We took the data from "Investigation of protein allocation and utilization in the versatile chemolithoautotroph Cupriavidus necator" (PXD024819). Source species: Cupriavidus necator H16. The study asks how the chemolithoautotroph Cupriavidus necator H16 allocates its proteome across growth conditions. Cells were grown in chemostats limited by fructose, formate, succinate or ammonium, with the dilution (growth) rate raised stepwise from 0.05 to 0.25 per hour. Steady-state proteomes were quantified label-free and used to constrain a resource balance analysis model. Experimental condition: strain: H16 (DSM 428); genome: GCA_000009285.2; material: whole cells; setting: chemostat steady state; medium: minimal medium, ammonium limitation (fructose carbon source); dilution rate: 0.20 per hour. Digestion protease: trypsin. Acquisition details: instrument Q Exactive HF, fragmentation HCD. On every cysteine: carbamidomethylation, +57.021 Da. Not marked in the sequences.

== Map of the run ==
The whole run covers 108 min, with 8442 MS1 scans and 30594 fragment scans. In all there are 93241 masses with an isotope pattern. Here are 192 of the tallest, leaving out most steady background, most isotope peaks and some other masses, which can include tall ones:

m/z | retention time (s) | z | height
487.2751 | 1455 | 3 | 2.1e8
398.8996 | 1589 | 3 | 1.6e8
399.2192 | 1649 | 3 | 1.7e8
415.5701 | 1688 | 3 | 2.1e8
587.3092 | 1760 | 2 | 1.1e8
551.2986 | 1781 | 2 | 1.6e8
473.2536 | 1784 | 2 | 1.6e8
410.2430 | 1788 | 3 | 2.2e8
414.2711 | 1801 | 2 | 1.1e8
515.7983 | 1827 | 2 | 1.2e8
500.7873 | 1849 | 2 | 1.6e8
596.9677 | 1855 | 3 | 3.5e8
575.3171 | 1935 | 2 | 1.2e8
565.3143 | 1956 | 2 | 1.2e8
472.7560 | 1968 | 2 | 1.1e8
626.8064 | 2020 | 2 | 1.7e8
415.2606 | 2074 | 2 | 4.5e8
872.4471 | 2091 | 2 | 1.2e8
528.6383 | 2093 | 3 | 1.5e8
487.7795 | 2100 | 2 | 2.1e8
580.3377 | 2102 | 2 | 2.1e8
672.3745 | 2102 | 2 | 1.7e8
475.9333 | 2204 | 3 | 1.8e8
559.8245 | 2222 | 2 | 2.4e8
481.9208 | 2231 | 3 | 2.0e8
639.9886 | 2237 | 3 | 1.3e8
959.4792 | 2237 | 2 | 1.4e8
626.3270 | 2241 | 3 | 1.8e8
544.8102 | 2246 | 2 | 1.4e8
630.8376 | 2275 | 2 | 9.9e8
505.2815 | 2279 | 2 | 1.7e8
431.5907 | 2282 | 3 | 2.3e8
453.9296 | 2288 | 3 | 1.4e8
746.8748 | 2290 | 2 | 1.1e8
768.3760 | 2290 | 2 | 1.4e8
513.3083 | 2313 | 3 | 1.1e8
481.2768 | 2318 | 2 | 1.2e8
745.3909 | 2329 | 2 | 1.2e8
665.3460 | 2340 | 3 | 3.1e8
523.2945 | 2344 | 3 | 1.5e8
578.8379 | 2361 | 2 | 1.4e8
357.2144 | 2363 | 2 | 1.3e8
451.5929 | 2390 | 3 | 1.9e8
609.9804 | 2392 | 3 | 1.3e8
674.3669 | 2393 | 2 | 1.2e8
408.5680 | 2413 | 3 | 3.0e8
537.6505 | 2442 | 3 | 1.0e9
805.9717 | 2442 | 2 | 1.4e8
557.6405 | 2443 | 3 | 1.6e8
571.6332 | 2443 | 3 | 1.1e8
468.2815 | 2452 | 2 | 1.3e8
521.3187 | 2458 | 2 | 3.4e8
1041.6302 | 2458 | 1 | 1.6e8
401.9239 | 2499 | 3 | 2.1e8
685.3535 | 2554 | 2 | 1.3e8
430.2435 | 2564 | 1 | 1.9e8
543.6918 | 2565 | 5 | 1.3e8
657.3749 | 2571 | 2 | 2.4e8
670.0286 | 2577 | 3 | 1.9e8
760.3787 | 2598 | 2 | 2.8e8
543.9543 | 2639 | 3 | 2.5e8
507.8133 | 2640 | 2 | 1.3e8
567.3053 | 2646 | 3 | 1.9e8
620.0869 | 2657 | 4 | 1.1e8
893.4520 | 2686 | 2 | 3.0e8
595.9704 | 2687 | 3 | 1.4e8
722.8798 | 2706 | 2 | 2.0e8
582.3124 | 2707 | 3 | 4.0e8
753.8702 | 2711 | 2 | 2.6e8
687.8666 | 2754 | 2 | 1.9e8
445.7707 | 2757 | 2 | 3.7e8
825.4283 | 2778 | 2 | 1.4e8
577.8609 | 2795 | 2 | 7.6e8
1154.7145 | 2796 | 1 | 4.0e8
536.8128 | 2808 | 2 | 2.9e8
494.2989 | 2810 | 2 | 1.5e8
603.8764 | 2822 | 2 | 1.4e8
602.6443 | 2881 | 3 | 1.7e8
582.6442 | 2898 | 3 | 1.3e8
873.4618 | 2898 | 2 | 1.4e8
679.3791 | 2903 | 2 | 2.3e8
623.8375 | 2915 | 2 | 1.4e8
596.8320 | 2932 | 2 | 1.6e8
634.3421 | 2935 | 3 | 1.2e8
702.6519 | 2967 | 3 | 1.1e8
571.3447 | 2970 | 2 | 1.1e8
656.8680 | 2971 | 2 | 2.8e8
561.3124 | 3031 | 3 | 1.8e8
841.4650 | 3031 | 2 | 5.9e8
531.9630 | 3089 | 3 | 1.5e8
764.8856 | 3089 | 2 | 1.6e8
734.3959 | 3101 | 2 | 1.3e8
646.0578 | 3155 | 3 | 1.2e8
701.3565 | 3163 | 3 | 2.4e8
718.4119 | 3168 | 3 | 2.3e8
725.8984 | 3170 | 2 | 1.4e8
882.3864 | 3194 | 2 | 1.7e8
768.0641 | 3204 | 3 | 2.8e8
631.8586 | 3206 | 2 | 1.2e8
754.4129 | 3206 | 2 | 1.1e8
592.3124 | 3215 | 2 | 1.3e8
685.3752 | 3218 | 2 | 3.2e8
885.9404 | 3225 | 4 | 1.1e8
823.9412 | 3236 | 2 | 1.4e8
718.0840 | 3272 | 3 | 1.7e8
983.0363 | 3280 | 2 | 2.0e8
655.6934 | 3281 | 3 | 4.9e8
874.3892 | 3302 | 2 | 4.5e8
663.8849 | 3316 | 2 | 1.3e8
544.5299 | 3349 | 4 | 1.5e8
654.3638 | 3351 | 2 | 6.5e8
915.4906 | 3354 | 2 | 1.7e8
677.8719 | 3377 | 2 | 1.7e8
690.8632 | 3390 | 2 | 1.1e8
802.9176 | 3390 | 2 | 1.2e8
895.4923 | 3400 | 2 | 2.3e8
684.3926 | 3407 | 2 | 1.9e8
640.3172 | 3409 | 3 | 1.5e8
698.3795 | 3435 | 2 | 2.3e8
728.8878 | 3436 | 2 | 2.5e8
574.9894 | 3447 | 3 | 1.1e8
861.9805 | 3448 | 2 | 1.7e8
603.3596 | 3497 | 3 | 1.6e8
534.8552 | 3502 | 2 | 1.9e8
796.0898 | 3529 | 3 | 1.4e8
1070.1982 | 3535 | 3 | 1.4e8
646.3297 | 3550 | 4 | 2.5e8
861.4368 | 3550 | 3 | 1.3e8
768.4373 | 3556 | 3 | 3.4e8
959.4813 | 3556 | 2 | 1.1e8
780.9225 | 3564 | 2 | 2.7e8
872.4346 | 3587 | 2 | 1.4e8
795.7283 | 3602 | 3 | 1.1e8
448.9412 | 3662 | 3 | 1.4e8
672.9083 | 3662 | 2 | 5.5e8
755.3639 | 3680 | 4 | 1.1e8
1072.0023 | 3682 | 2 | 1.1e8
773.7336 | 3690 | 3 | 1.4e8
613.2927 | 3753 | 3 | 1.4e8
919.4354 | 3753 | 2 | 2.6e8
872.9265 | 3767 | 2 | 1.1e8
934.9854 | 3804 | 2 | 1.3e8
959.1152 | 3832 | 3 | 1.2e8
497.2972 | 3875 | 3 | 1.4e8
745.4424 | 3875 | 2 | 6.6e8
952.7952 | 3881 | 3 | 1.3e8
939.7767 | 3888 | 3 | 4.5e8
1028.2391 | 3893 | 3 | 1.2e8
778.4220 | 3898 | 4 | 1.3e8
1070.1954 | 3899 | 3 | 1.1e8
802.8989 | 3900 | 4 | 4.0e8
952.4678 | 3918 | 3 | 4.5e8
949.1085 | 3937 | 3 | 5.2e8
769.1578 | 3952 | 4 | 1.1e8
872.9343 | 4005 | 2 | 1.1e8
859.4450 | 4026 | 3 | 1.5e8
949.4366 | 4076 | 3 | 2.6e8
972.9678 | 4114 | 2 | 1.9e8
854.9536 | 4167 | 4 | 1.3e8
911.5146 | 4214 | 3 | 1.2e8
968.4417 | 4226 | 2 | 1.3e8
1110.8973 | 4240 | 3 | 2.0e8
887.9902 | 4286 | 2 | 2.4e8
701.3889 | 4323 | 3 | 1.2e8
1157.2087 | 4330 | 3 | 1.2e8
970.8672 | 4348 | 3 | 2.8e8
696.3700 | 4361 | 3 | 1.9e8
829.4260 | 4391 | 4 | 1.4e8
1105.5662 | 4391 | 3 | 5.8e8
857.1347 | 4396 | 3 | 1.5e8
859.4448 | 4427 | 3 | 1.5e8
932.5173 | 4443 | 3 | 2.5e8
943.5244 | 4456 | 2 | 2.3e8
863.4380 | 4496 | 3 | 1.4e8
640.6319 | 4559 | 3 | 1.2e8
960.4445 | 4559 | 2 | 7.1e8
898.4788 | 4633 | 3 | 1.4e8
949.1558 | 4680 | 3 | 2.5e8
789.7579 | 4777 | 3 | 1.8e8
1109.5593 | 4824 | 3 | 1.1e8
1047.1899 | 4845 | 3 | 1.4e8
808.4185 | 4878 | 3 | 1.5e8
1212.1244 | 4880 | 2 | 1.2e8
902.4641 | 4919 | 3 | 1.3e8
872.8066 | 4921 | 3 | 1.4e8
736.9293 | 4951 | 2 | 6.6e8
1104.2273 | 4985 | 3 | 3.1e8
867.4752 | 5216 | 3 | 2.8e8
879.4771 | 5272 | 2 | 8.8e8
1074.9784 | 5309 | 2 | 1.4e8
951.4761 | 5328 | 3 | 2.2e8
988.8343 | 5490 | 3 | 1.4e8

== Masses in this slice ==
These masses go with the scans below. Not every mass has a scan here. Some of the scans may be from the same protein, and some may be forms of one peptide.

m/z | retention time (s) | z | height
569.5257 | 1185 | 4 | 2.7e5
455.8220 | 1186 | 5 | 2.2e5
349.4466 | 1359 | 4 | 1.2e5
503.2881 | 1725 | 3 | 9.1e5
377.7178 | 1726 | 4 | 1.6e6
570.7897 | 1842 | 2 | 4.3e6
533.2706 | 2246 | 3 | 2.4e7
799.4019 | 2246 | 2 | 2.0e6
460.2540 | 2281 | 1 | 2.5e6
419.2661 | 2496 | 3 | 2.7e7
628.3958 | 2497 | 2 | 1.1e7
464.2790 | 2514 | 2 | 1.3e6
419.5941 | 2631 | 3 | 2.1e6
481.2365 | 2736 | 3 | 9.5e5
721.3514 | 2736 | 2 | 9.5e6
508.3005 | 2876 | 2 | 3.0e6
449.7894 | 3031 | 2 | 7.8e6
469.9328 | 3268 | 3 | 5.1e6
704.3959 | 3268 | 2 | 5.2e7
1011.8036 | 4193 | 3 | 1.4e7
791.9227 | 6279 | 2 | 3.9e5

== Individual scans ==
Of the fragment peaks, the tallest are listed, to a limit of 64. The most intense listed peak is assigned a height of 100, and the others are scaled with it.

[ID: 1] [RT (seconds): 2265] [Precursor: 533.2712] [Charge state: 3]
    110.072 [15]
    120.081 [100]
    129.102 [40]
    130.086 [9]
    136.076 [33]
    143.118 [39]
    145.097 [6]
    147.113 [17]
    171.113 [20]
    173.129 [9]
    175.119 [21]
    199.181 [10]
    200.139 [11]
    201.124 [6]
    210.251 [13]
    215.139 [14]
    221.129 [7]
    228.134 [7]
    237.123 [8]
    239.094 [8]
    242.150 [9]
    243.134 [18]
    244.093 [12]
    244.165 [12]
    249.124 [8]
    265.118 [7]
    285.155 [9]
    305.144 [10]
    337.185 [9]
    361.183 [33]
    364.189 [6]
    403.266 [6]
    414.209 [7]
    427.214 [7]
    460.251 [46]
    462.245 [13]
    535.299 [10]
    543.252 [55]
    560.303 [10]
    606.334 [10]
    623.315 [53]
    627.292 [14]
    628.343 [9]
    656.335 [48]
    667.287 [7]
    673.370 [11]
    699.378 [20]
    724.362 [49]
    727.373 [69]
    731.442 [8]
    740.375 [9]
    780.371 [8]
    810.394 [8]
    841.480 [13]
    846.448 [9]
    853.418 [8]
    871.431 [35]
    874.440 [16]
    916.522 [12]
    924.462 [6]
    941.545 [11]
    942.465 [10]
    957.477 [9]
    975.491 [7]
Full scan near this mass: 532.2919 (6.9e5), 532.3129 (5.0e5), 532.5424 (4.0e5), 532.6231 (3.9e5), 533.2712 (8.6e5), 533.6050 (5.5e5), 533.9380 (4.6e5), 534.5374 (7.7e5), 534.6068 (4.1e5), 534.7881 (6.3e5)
Proposed peptide: REGAELAFTYVGER
P(correct): 99%
Peaks accounted for:
120.08 imm F
136.08 imm Y
175.12 y1
215.14 EL-CO internal
221.13 FT-CO internal
237.12 TY-CO internal
243.13 EL internal
249.12 FT internal
265.12 TY internal
361.18 y3
364.19 b7++
414.21 b4
427.21 y7-H2O++
460.25 y4
543.25 b5
623.32 y5
628.34 a6
656.34 b6
699.38 a7
724.36 y6
727.37 b7
846.45 a8
853.42 y7-H2O
871.43 y7
874.44 b8
924.46 y8-H2O
942.47 y8
957.48 b9-H2O
975.49 b9

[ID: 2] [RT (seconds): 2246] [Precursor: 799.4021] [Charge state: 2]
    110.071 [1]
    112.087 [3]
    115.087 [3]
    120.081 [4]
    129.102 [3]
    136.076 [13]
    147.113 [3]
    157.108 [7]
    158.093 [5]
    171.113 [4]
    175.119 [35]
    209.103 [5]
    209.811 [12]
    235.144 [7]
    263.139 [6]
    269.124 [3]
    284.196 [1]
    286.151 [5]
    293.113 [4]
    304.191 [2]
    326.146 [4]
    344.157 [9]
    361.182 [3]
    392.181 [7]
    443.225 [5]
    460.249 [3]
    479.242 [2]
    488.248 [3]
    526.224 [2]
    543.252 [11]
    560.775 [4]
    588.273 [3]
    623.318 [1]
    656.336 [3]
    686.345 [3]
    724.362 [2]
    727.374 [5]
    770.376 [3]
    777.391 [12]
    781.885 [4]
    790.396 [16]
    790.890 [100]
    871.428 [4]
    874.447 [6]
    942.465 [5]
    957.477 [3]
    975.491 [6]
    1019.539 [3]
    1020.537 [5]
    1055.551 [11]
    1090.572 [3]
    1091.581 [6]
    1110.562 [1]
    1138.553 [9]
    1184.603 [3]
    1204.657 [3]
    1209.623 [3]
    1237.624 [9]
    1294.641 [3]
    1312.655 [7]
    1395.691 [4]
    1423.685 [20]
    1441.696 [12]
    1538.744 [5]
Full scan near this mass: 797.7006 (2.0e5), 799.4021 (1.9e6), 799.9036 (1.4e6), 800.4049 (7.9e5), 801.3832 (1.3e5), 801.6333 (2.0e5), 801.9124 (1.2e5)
The same neutral mass as scan 1, in a different charge state and at about the same time. The peaks in common include scan 1's b9, y1, y3, y4, y5, y6, y7 and y8.
Proposed peptide: REGAELAFTYVGER
P(correct): 99%
Peaks accounted for:
112.09 imm R-NH3
120.08 imm F
136.08 imm Y
157.11 y1-H2O
158.09 y1-NH3
175.12 y1
235.14 YV-CO internal
263.14 YV internal
269.12 b2-NH3
286.15 b2
326.15 b3-NH3
344.16 y3-NH3
361.18 y3
443.23 y4-NH3
460.25 y4
479.24 b9-H2O++
488.25 b9++
526.22 b5-NH3
543.25 b5
560.78 b10-H2O++
623.32 y5
656.34 b6
724.36 y6
727.37 b7
790.40 precursor-H2O++
790.89 precursor-NH3++
871.43 y7
874.45 b8
942.47 y8
957.48 b9-H2O
975.49 b9
1055.55 y9
1110.56 a10
1138.55 b10
1184.60 y10
1209.62 a11
1237.62 b11
1294.64 b12
1312.66 y12
1395.69 a13
1423.69 b13
1441.70 y13

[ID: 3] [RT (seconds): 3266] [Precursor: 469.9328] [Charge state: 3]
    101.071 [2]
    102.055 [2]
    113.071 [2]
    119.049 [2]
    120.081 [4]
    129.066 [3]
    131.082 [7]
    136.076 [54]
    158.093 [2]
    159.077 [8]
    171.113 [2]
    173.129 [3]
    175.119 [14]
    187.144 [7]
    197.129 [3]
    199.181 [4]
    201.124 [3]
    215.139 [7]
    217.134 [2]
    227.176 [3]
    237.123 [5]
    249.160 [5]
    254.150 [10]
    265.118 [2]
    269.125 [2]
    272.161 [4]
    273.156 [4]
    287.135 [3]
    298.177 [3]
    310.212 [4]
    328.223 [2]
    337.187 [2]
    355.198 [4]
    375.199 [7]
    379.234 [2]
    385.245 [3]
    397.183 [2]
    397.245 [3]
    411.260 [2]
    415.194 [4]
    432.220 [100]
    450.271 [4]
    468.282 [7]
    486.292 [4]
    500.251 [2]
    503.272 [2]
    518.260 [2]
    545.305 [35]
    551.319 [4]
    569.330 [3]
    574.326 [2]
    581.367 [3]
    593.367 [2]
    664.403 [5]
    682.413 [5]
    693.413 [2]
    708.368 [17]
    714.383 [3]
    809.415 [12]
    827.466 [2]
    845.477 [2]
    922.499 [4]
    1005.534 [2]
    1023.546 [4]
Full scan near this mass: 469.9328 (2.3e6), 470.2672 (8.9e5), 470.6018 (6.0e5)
Proposed peptide: ASLLTLTYLGAER
P(correct): 99%
Peaks accounted for:
101.07 GA-CO internal
102.06 imm E
129.07 GA internal
131.08 a2
136.08 imm Y
158.09 y1-NH3
159.08 b2
171.11 LG internal
173.13 SL-CO internal
175.12 y1
187.14 LT-CO internal
197.13 LT-H2O internal
199.18 LL-CO internal
201.12 SL internal
215.14 LT internal
227.18 LL internal
237.12 TY-CO internal
254.15 b3-H2O
265.12 TY internal
272.16 b3
273.16 y5++
287.14 y2-NH3
310.21 LLT-H2O internal
328.22 LLT internal
375.20 y3
385.25 b4
415.19 y4-NH3
432.22 y4
468.28 b5-H2O
486.29 b5
503.27 y9-H2O++
545.31 y5
581.37 b6-H2O
682.41 b7-H2O
708.37 y6
809.42 y7
845.48 b8-H2O
922.50 y8
1005.53 y9-H2O
1023.55 y9

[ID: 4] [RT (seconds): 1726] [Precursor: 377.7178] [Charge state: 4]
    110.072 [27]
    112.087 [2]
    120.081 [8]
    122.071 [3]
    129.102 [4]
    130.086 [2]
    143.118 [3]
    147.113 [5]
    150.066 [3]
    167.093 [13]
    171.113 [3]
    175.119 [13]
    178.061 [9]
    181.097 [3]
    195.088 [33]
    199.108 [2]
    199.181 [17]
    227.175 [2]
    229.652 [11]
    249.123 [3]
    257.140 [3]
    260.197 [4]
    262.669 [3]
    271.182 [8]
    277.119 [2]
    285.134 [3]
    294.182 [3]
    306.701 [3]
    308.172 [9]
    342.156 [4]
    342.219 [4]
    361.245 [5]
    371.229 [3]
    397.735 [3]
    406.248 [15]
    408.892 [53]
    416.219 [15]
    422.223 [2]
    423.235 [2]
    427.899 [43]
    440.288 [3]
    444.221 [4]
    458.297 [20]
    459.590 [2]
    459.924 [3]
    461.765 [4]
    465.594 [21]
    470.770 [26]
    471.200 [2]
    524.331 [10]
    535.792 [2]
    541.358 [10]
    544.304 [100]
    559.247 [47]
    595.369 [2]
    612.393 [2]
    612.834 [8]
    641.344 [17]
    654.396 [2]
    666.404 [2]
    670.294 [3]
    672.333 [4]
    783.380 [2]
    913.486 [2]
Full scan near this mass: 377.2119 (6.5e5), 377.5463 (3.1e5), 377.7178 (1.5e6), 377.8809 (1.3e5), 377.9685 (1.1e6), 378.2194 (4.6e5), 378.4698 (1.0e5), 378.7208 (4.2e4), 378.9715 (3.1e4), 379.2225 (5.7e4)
Proposed peptide: LLGHFEQAAPLRR
P(correct): 99%
Peaks accounted for:
110.07 imm H
112.09 imm R-NH3
120.08 imm F
143.12 LG-CO internal
167.09 GH-CO internal
171.11 LG internal
175.12 y1
195.09 GH internal
199.18 a2
227.18 b2
249.12 FE-CO internal
257.14 HF-CO internal
262.67 y4-NH3++
271.18 y4++
277.12 FE internal
285.13 HF internal
306.70 y5++
308.17 LGH internal
342.16 GHF internal
342.22 y6++
397.74 y7-NH3++
406.25 y7++
408.89 y10+++
427.90 y11+++
461.77 y8-H2O++
465.59 y12+++
470.77 y8++
471.20 GHFE internal
524.33 y4-NH3
535.79 y9-NH3++
541.36 y4
544.30 y9++
595.37 y5-NH3
612.39 y5
612.83 y10++
641.34 y11++
666.40 y6-NH3
Probable second peptide in the scan: DRTADIPTLK (3+, m/z 377.21): y1 147.11, y2 260.20, y3 361.25, b4 444.22, y4 458.30, b5 559.25, b6 672.33

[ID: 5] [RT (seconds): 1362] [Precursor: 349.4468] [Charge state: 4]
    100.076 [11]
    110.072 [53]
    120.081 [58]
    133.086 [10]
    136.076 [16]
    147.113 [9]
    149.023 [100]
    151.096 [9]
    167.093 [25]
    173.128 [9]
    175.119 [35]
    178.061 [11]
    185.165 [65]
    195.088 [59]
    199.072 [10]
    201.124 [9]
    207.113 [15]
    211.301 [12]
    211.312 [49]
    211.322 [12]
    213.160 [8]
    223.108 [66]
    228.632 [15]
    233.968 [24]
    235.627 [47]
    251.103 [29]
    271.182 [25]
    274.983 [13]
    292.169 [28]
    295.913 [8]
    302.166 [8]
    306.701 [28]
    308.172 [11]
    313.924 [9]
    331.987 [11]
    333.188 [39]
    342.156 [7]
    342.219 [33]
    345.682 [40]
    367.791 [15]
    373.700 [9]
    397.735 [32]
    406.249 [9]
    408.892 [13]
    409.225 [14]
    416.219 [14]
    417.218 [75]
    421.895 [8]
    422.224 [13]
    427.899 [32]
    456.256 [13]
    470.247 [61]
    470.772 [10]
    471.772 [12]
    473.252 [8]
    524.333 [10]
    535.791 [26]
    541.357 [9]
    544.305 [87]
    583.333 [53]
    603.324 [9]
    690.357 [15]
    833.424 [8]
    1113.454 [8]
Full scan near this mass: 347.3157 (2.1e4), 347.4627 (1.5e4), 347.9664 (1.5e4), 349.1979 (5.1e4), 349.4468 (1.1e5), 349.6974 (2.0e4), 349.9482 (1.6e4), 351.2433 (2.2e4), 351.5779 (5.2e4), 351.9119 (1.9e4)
Compared with scan 4, this peptide measures about 113.08 Da lighter. Shared peaks include scan 4's y4++, y5++, y6++, y7++, y8++, y9++, y10+++ and y11+++.
Proposed peptide: LGHFEQAAPLRR
P(correct): 99%
Peaks accounted for:
110.07 imm H
120.08 imm F
175.12 y1
271.18 y4++
306.70 y5++
308.17 b3
342.16 GHF internal
342.22 y6++
397.74 y7-NH3++
406.25 y7++
408.89 y10+++
409.23 y10+++ iso1
427.90 y11+++
470.77 y8++
524.33 y4-NH3
535.79 y9-NH3++
541.36 y4
544.31 y9++

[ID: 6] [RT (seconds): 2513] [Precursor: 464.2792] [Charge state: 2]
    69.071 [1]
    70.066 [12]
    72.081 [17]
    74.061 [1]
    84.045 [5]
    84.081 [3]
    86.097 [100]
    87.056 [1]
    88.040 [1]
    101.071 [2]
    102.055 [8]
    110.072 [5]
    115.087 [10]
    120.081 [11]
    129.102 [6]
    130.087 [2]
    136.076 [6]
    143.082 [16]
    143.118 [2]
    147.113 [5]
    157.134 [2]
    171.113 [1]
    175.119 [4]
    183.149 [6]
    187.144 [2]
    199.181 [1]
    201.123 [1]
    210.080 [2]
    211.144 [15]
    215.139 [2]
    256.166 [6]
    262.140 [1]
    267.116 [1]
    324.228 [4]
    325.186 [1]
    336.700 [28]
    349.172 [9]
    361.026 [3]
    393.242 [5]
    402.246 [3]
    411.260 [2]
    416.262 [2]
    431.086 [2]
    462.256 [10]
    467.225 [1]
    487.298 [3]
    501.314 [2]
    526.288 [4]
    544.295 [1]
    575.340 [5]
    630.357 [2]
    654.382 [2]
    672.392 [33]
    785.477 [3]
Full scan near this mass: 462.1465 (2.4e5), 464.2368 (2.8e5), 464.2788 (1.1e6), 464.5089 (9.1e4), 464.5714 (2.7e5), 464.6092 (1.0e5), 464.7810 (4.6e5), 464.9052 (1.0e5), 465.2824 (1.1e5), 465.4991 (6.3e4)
Proposed peptide: AALPLLSDK
P(correct): 99%
Peaks accounted for:
70.07 imm P
84.08 imm K-NH3
86.10 imm L/I
88.04 imm D
115.09 a2
129.10 y1-H2O
130.09 y1-NH3
143.08 b2
147.11 y1
183.15 LP-CO internal
201.12 LS internal
211.14 LP internal
256.17 b3
262.14 y2
324.23 LPL internal
336.70 y6++
349.17 y3
393.24 y7++
411.26 PLLS internal
462.26 y4
526.29 PLLSD internal
575.34 y5
654.38 y6-H2O
672.39 y6
785.48 y7

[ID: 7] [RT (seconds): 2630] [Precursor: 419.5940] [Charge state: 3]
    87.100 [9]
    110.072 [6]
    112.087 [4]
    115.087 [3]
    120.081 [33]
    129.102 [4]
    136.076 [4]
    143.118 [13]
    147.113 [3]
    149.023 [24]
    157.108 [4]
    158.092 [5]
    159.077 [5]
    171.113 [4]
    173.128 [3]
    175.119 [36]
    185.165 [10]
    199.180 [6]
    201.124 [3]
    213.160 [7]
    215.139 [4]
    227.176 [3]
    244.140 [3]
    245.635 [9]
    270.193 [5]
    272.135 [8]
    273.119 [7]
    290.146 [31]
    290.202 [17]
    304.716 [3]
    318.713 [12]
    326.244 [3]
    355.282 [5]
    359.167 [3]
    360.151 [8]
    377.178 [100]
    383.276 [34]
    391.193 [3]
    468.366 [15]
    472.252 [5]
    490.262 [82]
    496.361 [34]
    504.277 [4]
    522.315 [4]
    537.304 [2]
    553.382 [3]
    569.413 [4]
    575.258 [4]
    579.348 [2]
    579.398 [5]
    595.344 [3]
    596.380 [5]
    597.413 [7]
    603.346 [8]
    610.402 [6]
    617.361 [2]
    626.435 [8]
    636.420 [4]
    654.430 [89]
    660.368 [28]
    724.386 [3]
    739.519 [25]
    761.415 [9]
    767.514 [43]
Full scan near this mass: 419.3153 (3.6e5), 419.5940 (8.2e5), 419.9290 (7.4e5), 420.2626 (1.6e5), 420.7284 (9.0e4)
Proposed peptide: RILITGLLSN[Deamidated]R
P(correct): 99%
Peaks accounted for:
112.09 imm R-NH3
143.12 GL-CO internal
157.11 y1-H2O
158.09 y1-NH3
159.08 TG internal
171.11 GL internal
173.13 LS-CO internal
175.12 y1
199.18 IL-CO internal
201.12 LS internal
215.14 IT internal
227.18 IL internal
245.64 y4++
270.19 b2
272.14 y2-H2O
273.12 y2-NH3
290.15 y2
290.20 b5-H2O++
318.71 b6-H2O++
355.28 a3
359.17 y3-H2O
360.15 y3-NH3
377.18 y3
383.28 b3
468.37 a4
472.25 y4-H2O
490.26 y4
496.36 b4
569.41 a5
579.40 b5-H2O
597.41 b5
603.35 y5
626.44 a6
636.42 b6-H2O
654.43 b6
660.37 y6
739.52 a7
761.42 y7
767.51 b7

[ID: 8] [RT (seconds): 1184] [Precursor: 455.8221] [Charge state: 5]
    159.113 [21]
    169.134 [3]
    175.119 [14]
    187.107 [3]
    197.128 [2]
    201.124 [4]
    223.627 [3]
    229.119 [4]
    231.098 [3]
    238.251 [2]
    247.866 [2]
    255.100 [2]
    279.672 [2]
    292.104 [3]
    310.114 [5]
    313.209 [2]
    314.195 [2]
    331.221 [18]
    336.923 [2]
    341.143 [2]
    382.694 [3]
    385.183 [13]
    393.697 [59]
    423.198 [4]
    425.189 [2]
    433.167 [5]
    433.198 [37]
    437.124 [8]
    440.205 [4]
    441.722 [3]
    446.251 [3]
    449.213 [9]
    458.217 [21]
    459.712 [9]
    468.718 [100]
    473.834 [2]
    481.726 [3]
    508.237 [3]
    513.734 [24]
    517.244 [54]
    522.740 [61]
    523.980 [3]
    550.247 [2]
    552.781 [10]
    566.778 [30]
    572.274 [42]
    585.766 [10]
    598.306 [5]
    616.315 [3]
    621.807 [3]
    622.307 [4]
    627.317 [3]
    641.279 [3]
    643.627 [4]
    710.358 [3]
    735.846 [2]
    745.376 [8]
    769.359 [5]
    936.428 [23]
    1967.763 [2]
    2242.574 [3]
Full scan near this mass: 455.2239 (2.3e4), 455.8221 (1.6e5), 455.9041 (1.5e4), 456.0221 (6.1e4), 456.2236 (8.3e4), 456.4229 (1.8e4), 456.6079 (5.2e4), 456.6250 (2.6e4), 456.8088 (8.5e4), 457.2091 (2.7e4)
Proposed peptide: GDHLGRNDAPVVEEPQDDRR
P(correct): 99%
Peaks accounted for:
169.13 PV-CO internal
175.12 y1
197.13 PV internal
201.12 VE-CO internal
223.63 y3++
229.12 VE internal
292.10 b3-H2O
310.11 b3
313.21 y2-H2O
314.20 y2-NH3
331.22 y2
341.14 PQD internal
385.18 y6-NH3++
393.70 y6++
423.20 b4
433.20 b8++
446.25 y3
449.21 y7-H2O++
458.22 y7++
459.71 b9-H2O++
468.72 b9++
508.24 b10-H2O++
513.73 y8-H2O++
517.24 b10++
522.74 y8++
566.78 b11++
572.27 y9++
616.32 b12++
621.81 y10++
622.31 y10++ iso1
769.36 y6-NH3
936.43 b9

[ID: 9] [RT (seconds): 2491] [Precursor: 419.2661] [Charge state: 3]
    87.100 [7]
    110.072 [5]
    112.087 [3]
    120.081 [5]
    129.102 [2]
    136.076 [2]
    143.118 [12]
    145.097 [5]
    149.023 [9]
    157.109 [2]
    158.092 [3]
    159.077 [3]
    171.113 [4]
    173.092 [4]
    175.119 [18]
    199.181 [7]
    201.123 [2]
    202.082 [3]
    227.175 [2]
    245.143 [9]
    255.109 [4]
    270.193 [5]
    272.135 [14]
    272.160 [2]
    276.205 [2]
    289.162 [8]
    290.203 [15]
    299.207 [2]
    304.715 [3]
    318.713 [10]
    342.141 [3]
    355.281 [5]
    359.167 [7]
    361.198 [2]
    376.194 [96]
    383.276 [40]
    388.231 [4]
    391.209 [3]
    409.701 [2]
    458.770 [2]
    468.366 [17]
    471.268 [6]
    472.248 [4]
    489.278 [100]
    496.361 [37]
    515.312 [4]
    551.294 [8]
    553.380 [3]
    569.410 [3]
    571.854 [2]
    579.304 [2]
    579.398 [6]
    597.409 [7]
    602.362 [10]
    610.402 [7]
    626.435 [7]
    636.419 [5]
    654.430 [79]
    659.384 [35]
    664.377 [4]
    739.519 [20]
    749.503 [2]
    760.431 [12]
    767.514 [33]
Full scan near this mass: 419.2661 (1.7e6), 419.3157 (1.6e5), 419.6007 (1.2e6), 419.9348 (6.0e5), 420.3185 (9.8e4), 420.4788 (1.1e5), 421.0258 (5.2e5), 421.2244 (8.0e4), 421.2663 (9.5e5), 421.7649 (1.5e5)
Relative to scan 7, this peptide measures about 0.98 Da lighter. The peaks in common include that scan's b2, b3, b4, b5, b6, b7 and y1. Shifted by that mass, divided by the ion's charge: that scan's y2 to 289.16, y3 to 376.19, y4 to 489.28, y4++ to 245.14, y5 to 602.36.
Proposed peptide: RILITGLLSNR
P(correct): 99%
Peaks accounted for:
112.09 imm R-NH3
143.12 GL-CO internal
157.11 y1-H2O
158.09 y1-NH3
159.08 TG internal
171.11 GL internal
175.12 y1
199.18 IL-CO internal
201.12 LS internal
202.08 SN internal
227.18 IL internal
245.14 y4++
270.19 b2
272.14 y2-NH3
272.16 ITG internal
289.16 y2
290.20 b5-H2O++
299.21 b5++
318.71 b6-H2O++
355.28 a3
359.17 y3-NH3
376.19 y3
383.28 b3
468.37 a4
471.27 y4-H2O
472.25 y4-NH3
489.28 y4
496.36 b4
569.41 a5
579.40 b5-H2O
597.41 b5
602.36 y5
626.44 a6
636.42 b6-H2O
654.43 b6
659.38 y6
739.52 a7
749.50 b7-H2O
760.43 y7
767.51 b7

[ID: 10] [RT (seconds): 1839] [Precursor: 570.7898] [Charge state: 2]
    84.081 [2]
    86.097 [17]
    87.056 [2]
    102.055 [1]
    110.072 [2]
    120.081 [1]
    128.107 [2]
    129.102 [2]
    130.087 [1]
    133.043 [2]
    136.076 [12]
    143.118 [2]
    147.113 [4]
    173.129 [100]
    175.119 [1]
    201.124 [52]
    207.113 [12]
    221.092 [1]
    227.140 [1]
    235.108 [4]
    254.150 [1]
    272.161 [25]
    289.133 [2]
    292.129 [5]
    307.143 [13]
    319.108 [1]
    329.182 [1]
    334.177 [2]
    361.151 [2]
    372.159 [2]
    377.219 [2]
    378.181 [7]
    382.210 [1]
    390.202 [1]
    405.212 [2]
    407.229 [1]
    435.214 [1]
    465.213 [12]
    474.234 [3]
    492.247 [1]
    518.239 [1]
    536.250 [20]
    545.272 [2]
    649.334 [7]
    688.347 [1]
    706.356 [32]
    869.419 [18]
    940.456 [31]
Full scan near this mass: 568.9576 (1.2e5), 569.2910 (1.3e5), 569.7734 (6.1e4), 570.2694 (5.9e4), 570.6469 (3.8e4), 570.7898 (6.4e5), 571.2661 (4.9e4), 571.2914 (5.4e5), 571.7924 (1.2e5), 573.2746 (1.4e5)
Proposed peptide: SIAYGIASACK
P(correct): 99%
Peaks accounted for:
84.08 imm K-NH3
86.10 imm L/I
129.10 y1-H2O
130.09 y1-NH3
133.04 imm C(cam)
136.08 imm Y
147.11 y1
173.13 a2
201.12 b2
207.11 AY-CO internal
221.09 YG internal
235.11 AY internal
254.15 b3-H2O
272.16 b3
289.13 y2-H2O
292.13 AYG internal
307.14 y2
319.11 SAC internal
329.18 GIAS internal
334.18 YGI internal
361.15 y3-NH3
378.18 y3
405.21 IAYG internal
435.21 y8++
465.21 y4
474.23 b5-H2O
492.25 b5
518.24 y5-H2O
536.25 y5
649.33 y6
688.35 y7-H2O
706.36 y7
869.42 y8
940.46 y9

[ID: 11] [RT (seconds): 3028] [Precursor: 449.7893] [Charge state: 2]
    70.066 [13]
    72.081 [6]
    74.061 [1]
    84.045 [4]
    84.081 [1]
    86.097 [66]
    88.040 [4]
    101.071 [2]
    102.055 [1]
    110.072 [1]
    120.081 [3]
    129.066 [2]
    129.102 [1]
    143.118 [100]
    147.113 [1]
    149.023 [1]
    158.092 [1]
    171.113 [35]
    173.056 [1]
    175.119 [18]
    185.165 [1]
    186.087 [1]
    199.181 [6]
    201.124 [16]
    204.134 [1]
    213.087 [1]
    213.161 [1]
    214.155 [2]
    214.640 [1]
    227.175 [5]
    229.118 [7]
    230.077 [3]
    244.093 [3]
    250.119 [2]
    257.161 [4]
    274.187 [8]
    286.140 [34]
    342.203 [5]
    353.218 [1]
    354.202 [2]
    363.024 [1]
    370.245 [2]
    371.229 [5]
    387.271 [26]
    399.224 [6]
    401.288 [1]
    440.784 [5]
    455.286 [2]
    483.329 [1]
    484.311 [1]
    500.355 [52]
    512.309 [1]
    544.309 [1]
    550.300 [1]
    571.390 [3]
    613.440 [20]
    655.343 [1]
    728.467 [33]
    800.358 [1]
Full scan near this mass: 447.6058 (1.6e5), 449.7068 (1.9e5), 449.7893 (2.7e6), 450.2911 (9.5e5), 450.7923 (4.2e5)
Proposed peptide: GLLDVLIR
P(correct): 35%
Alternatives: GLDLVLIR (confidence 25%)
The peaks leave doubt about the order of one residue pair.
Fragments explained for the leading candidate:
72.08 imm V
86.10 imm L/I
88.04 imm D
143.12 a2
158.09 y1-NH3
171.11 b2
175.12 y1
185.17 VL-CO internal
199.18 LL-CO internal
201.12 LD-CO internal
213.16 VL internal
227.18 LL internal
229.12 LD internal
342.20 LLD internal
371.23 a4
399.22 b4
401.29 y3
440.78 precursor-H2O++
483.33 y4-NH3
500.36 y4
728.47 y6

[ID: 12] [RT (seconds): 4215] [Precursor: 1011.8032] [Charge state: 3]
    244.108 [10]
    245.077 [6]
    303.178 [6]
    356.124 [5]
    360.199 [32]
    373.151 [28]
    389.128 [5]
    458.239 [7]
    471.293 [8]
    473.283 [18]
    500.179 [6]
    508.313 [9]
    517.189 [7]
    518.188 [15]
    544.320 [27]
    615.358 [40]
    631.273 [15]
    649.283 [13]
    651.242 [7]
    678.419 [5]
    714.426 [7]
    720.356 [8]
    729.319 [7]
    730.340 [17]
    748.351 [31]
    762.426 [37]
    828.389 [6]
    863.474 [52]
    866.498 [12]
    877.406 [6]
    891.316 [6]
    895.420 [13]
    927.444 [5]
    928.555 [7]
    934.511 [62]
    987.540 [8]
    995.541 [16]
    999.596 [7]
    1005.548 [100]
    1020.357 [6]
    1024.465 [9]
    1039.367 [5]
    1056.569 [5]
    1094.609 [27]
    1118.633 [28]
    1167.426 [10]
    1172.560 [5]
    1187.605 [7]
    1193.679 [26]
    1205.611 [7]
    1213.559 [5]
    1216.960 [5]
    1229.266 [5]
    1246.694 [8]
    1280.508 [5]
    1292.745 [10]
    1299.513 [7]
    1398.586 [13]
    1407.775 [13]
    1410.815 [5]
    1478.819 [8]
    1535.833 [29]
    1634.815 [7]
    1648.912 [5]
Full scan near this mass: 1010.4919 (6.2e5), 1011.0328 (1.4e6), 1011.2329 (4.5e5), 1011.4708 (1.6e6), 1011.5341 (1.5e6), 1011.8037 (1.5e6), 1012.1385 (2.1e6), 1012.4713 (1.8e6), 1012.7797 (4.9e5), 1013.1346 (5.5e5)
Proposed peptide: EFGSDLVFECDVGSDEQIAATFAALGQR isolated at M+1
P(correct): 99%
Peaks accounted for:
245.08 DE internal
303.18 y2
360.20 y3
389.13 GSDE internal
473.28 y4
518.19 b5-H2O
544.32 y5
615.36 y6
631.27 b6-H2O
649.28 b6
720.36 a7
730.34 b7-H2O
748.35 b7
762.43 y7
863.47 y8
877.41 b8-H2O
895.42 b8
934.51 y9
987.54 y10-H2O
1005.55 y10
1024.47 b9
1118.63 y11
1246.69 y12
1299.51 b11
1398.59 b12
1634.82 y16

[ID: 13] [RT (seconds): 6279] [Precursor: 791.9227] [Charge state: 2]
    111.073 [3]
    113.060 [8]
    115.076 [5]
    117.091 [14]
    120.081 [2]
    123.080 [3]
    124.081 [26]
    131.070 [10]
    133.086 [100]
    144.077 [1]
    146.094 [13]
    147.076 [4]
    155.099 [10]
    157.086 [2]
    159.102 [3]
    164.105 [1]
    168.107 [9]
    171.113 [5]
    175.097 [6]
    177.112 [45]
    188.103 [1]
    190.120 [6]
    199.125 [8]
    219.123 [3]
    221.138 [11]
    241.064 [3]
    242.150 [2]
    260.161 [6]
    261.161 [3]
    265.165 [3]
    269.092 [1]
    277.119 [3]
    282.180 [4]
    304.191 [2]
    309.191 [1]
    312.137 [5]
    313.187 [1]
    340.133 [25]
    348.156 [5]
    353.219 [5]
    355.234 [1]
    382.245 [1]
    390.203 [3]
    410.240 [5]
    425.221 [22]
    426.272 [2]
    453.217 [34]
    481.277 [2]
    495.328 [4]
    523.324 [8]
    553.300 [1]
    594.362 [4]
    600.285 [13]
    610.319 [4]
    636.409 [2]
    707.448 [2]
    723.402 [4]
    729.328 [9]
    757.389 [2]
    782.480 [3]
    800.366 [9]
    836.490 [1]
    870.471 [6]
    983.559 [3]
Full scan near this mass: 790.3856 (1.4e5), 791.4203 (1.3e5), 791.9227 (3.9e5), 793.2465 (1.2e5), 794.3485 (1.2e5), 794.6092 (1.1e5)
Proposed peptide: not identified

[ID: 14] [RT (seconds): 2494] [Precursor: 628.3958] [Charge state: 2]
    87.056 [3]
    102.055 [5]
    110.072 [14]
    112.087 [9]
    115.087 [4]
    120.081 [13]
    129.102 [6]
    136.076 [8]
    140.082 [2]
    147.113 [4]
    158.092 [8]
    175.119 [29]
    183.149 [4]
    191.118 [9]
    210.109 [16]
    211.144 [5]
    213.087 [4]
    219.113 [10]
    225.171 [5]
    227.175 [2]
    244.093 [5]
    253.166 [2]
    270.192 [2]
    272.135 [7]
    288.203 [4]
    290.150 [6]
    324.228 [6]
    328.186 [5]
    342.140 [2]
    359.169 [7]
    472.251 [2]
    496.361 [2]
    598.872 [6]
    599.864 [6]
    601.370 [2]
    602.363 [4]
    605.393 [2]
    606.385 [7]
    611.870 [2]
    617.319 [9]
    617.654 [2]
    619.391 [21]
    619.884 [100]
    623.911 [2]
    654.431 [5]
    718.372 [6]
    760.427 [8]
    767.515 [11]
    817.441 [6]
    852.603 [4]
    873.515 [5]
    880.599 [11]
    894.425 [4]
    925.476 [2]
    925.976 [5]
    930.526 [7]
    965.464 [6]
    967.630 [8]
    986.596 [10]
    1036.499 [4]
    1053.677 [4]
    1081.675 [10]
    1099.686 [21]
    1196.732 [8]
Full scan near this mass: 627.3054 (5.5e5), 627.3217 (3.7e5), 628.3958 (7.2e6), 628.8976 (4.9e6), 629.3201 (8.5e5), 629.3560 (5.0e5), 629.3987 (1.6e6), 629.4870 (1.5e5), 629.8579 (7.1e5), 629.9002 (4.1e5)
The same neutral mass as scan 9, in a different charge state and at about the same time. Recurring here: scan 9's b2, b4, b6, b7, y1, y5 and y7.
Proposed peptide: RILITGLLSNR
P(correct): 99%
Peaks accounted for:
87.06 imm N
112.09 imm R-NH3
158.09 y1-NH3
175.12 y1
227.18 IL internal
253.17 b2-NH3
270.19 b2
272.14 y2-NH3
359.17 y3-NH3
472.25 y4-NH3
496.36 b4
602.36 y5
619.39 precursor-H2O++
619.88 precursor-NH3++
654.43 b6
760.43 y7
767.52 b7
852.60 a8
873.52 y8
880.60 b8
967.63 b9
986.60 y9
1053.68 a10
1081.68 b10
1099.69 y10

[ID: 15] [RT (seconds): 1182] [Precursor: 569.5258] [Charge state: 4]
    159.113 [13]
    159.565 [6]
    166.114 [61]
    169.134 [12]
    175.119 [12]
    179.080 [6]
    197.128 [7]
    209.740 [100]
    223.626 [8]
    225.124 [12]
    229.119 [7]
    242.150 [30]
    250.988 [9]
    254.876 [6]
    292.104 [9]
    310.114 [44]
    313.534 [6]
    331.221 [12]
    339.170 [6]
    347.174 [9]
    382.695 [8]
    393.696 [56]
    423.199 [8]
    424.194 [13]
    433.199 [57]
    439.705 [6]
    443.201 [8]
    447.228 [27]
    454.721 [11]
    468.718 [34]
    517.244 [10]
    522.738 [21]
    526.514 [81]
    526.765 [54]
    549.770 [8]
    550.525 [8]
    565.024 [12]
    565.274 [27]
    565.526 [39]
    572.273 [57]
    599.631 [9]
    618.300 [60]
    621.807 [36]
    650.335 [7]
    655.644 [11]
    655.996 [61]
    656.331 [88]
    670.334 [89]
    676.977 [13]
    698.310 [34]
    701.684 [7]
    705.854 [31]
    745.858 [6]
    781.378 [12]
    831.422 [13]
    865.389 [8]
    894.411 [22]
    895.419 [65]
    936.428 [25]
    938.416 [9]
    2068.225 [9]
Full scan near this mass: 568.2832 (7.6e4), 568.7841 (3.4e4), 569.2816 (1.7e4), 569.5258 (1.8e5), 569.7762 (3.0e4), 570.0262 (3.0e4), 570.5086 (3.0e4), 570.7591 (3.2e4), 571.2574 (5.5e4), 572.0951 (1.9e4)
Same neutral mass as scan 8, in a different charge state and at about the same time. Recurring here: scan 8's b10++, y1, y2, y3++, y6++, y8++, y9++ and y10++.
Proposed peptide: GDHLGRNDAPVVEEPQDDRR
P(correct): 99%
Peaks accounted for:
166.11 y2++
169.13 PV-CO internal
175.12 y1
197.13 PV internal
223.63 y3++
229.12 VE internal
292.10 b3-H2O
310.11 b3
331.22 y2
393.70 y6++
423.20 b4
424.19 b8-H2O++
433.20 b8++
443.20 GRND internal
447.23 y11+++
468.72 b9++
517.24 b10++
522.74 y8++
526.51 y18++++
526.77 y18++++ iso1
565.02 precursor-H2O++++
565.27 precursor-NH3++++
565.53 precursor-NH3++++ iso1
572.27 y9++
618.30 y16+++
621.81 y10++
656.00 y17+++
656.33 y17+++ iso1
670.33 y11++
701.68 y18+++
705.85 y12++
865.39 b8
936.43 b9

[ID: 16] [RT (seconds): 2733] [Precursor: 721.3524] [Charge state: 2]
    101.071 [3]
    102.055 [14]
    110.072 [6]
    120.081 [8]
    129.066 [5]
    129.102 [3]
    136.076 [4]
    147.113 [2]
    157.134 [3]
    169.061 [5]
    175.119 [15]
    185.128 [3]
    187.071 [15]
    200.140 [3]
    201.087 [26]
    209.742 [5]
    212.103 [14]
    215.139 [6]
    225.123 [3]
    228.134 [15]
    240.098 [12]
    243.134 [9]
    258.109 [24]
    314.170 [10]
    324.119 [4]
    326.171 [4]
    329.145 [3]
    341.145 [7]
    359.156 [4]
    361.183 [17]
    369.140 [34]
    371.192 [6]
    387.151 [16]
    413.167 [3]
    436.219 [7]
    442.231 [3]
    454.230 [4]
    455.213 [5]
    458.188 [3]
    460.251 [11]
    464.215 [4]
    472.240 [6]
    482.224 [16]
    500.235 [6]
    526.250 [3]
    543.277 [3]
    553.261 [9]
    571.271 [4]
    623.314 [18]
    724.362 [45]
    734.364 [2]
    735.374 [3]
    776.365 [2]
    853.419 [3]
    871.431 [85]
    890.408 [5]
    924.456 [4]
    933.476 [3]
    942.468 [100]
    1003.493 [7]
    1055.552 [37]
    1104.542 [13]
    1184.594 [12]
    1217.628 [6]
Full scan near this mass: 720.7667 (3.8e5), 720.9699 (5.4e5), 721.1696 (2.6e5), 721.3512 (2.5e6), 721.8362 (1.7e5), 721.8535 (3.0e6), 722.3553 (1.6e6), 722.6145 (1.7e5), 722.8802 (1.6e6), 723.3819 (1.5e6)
Compared with scan 2, this peptide measures about 156.10 Da lighter. Shared peaks include that scan's y3, y4, y5, y6, y7, y8, y9 and y10. Shifted by that mass: scan 2's b5 to 387.15 (b4 here), b6 to 500.24 (b5 here), b7 to 571.27 (b6 here).
Proposed peptide: EGAELAFTYVGER
P(correct): 99%
Peaks accounted for:
101.07 GA-CO internal
102.06 a1
120.08 imm F
129.07 GA internal
136.08 imm Y
157.13 LA-CO internal
169.06 b2-H2O
175.12 y1
185.13 LA internal
187.07 b2
201.09 AE internal
215.14 EL-CO internal
225.12 EL-H2O internal
240.10 b3-H2O
243.13 EL internal
258.11 b3
314.17 AEL internal
359.16 a4
361.18 y3
369.14 b4-H2O
371.19 GAEL internal
387.15 b4
436.22 y7++
460.25 y4
472.24 a5
482.22 b5-H2O
500.24 b5
543.28 a6
553.26 b6-H2O
571.27 b6
623.31 y5
724.36 y6
853.42 y7-H2O
871.43 y7
924.46 y8-H2O
942.47 y8
1055.55 y9
1184.59 y10

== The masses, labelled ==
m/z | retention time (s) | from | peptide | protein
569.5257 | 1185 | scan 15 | GDHLGRNDAPVVEEPQDDRR | rpsC
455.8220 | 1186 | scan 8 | GDHLGRNDAPVVEEPQDDRR | rpsC
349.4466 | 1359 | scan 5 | LGHFEQAAPLRR | fabI1
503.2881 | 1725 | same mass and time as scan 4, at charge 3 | LLGHFEQAAPLRR | fabI1
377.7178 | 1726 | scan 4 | LLGHFEQAAPLRR | fabI1
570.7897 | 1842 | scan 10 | SIAYGIASACK | fabI1
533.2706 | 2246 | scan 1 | REGAELAFTYVGER | fabI1
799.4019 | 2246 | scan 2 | REGAELAFTYVGER | fabI1
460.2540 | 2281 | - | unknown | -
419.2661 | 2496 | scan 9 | RILITGLLSNR | fabI1
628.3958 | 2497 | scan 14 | RILITGLLSNR | fabI1
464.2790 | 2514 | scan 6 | AALPLLSDK | fabI1
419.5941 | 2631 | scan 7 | RILITGLLSN[Deamidated]R | fabI1
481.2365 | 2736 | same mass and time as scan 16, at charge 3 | EGAELAFTYVGER | fabI1
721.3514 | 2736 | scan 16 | EGAELAFTYVGER | fabI1
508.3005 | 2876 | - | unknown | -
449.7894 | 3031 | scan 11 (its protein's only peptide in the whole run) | GLLDVLIR (only a guess) | AI-2E family transporter (Q0K911), if the peptide is right (rests on one peptide)
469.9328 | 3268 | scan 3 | ASLLTLTYLGAER | fabI1
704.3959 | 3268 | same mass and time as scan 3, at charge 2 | ASLLTLTYLGAER | fabI1
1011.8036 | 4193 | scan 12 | EFGSDLVFECDVGSDEQIAATFAALGQR isolated at M+1 | fabI1
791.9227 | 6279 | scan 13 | unknown | -

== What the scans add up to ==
- Scans 1, 2, 3, 4, 5, 6, 7, 9, 10, 12, 14 and 16: 9 peptides of Enoyl-[acyl-carrier-protein] reductase [NADH] (fabI1, Q0K919). These scans cover residues 8-43, 54-81, 130-151 and 206-218 of its 262 residues.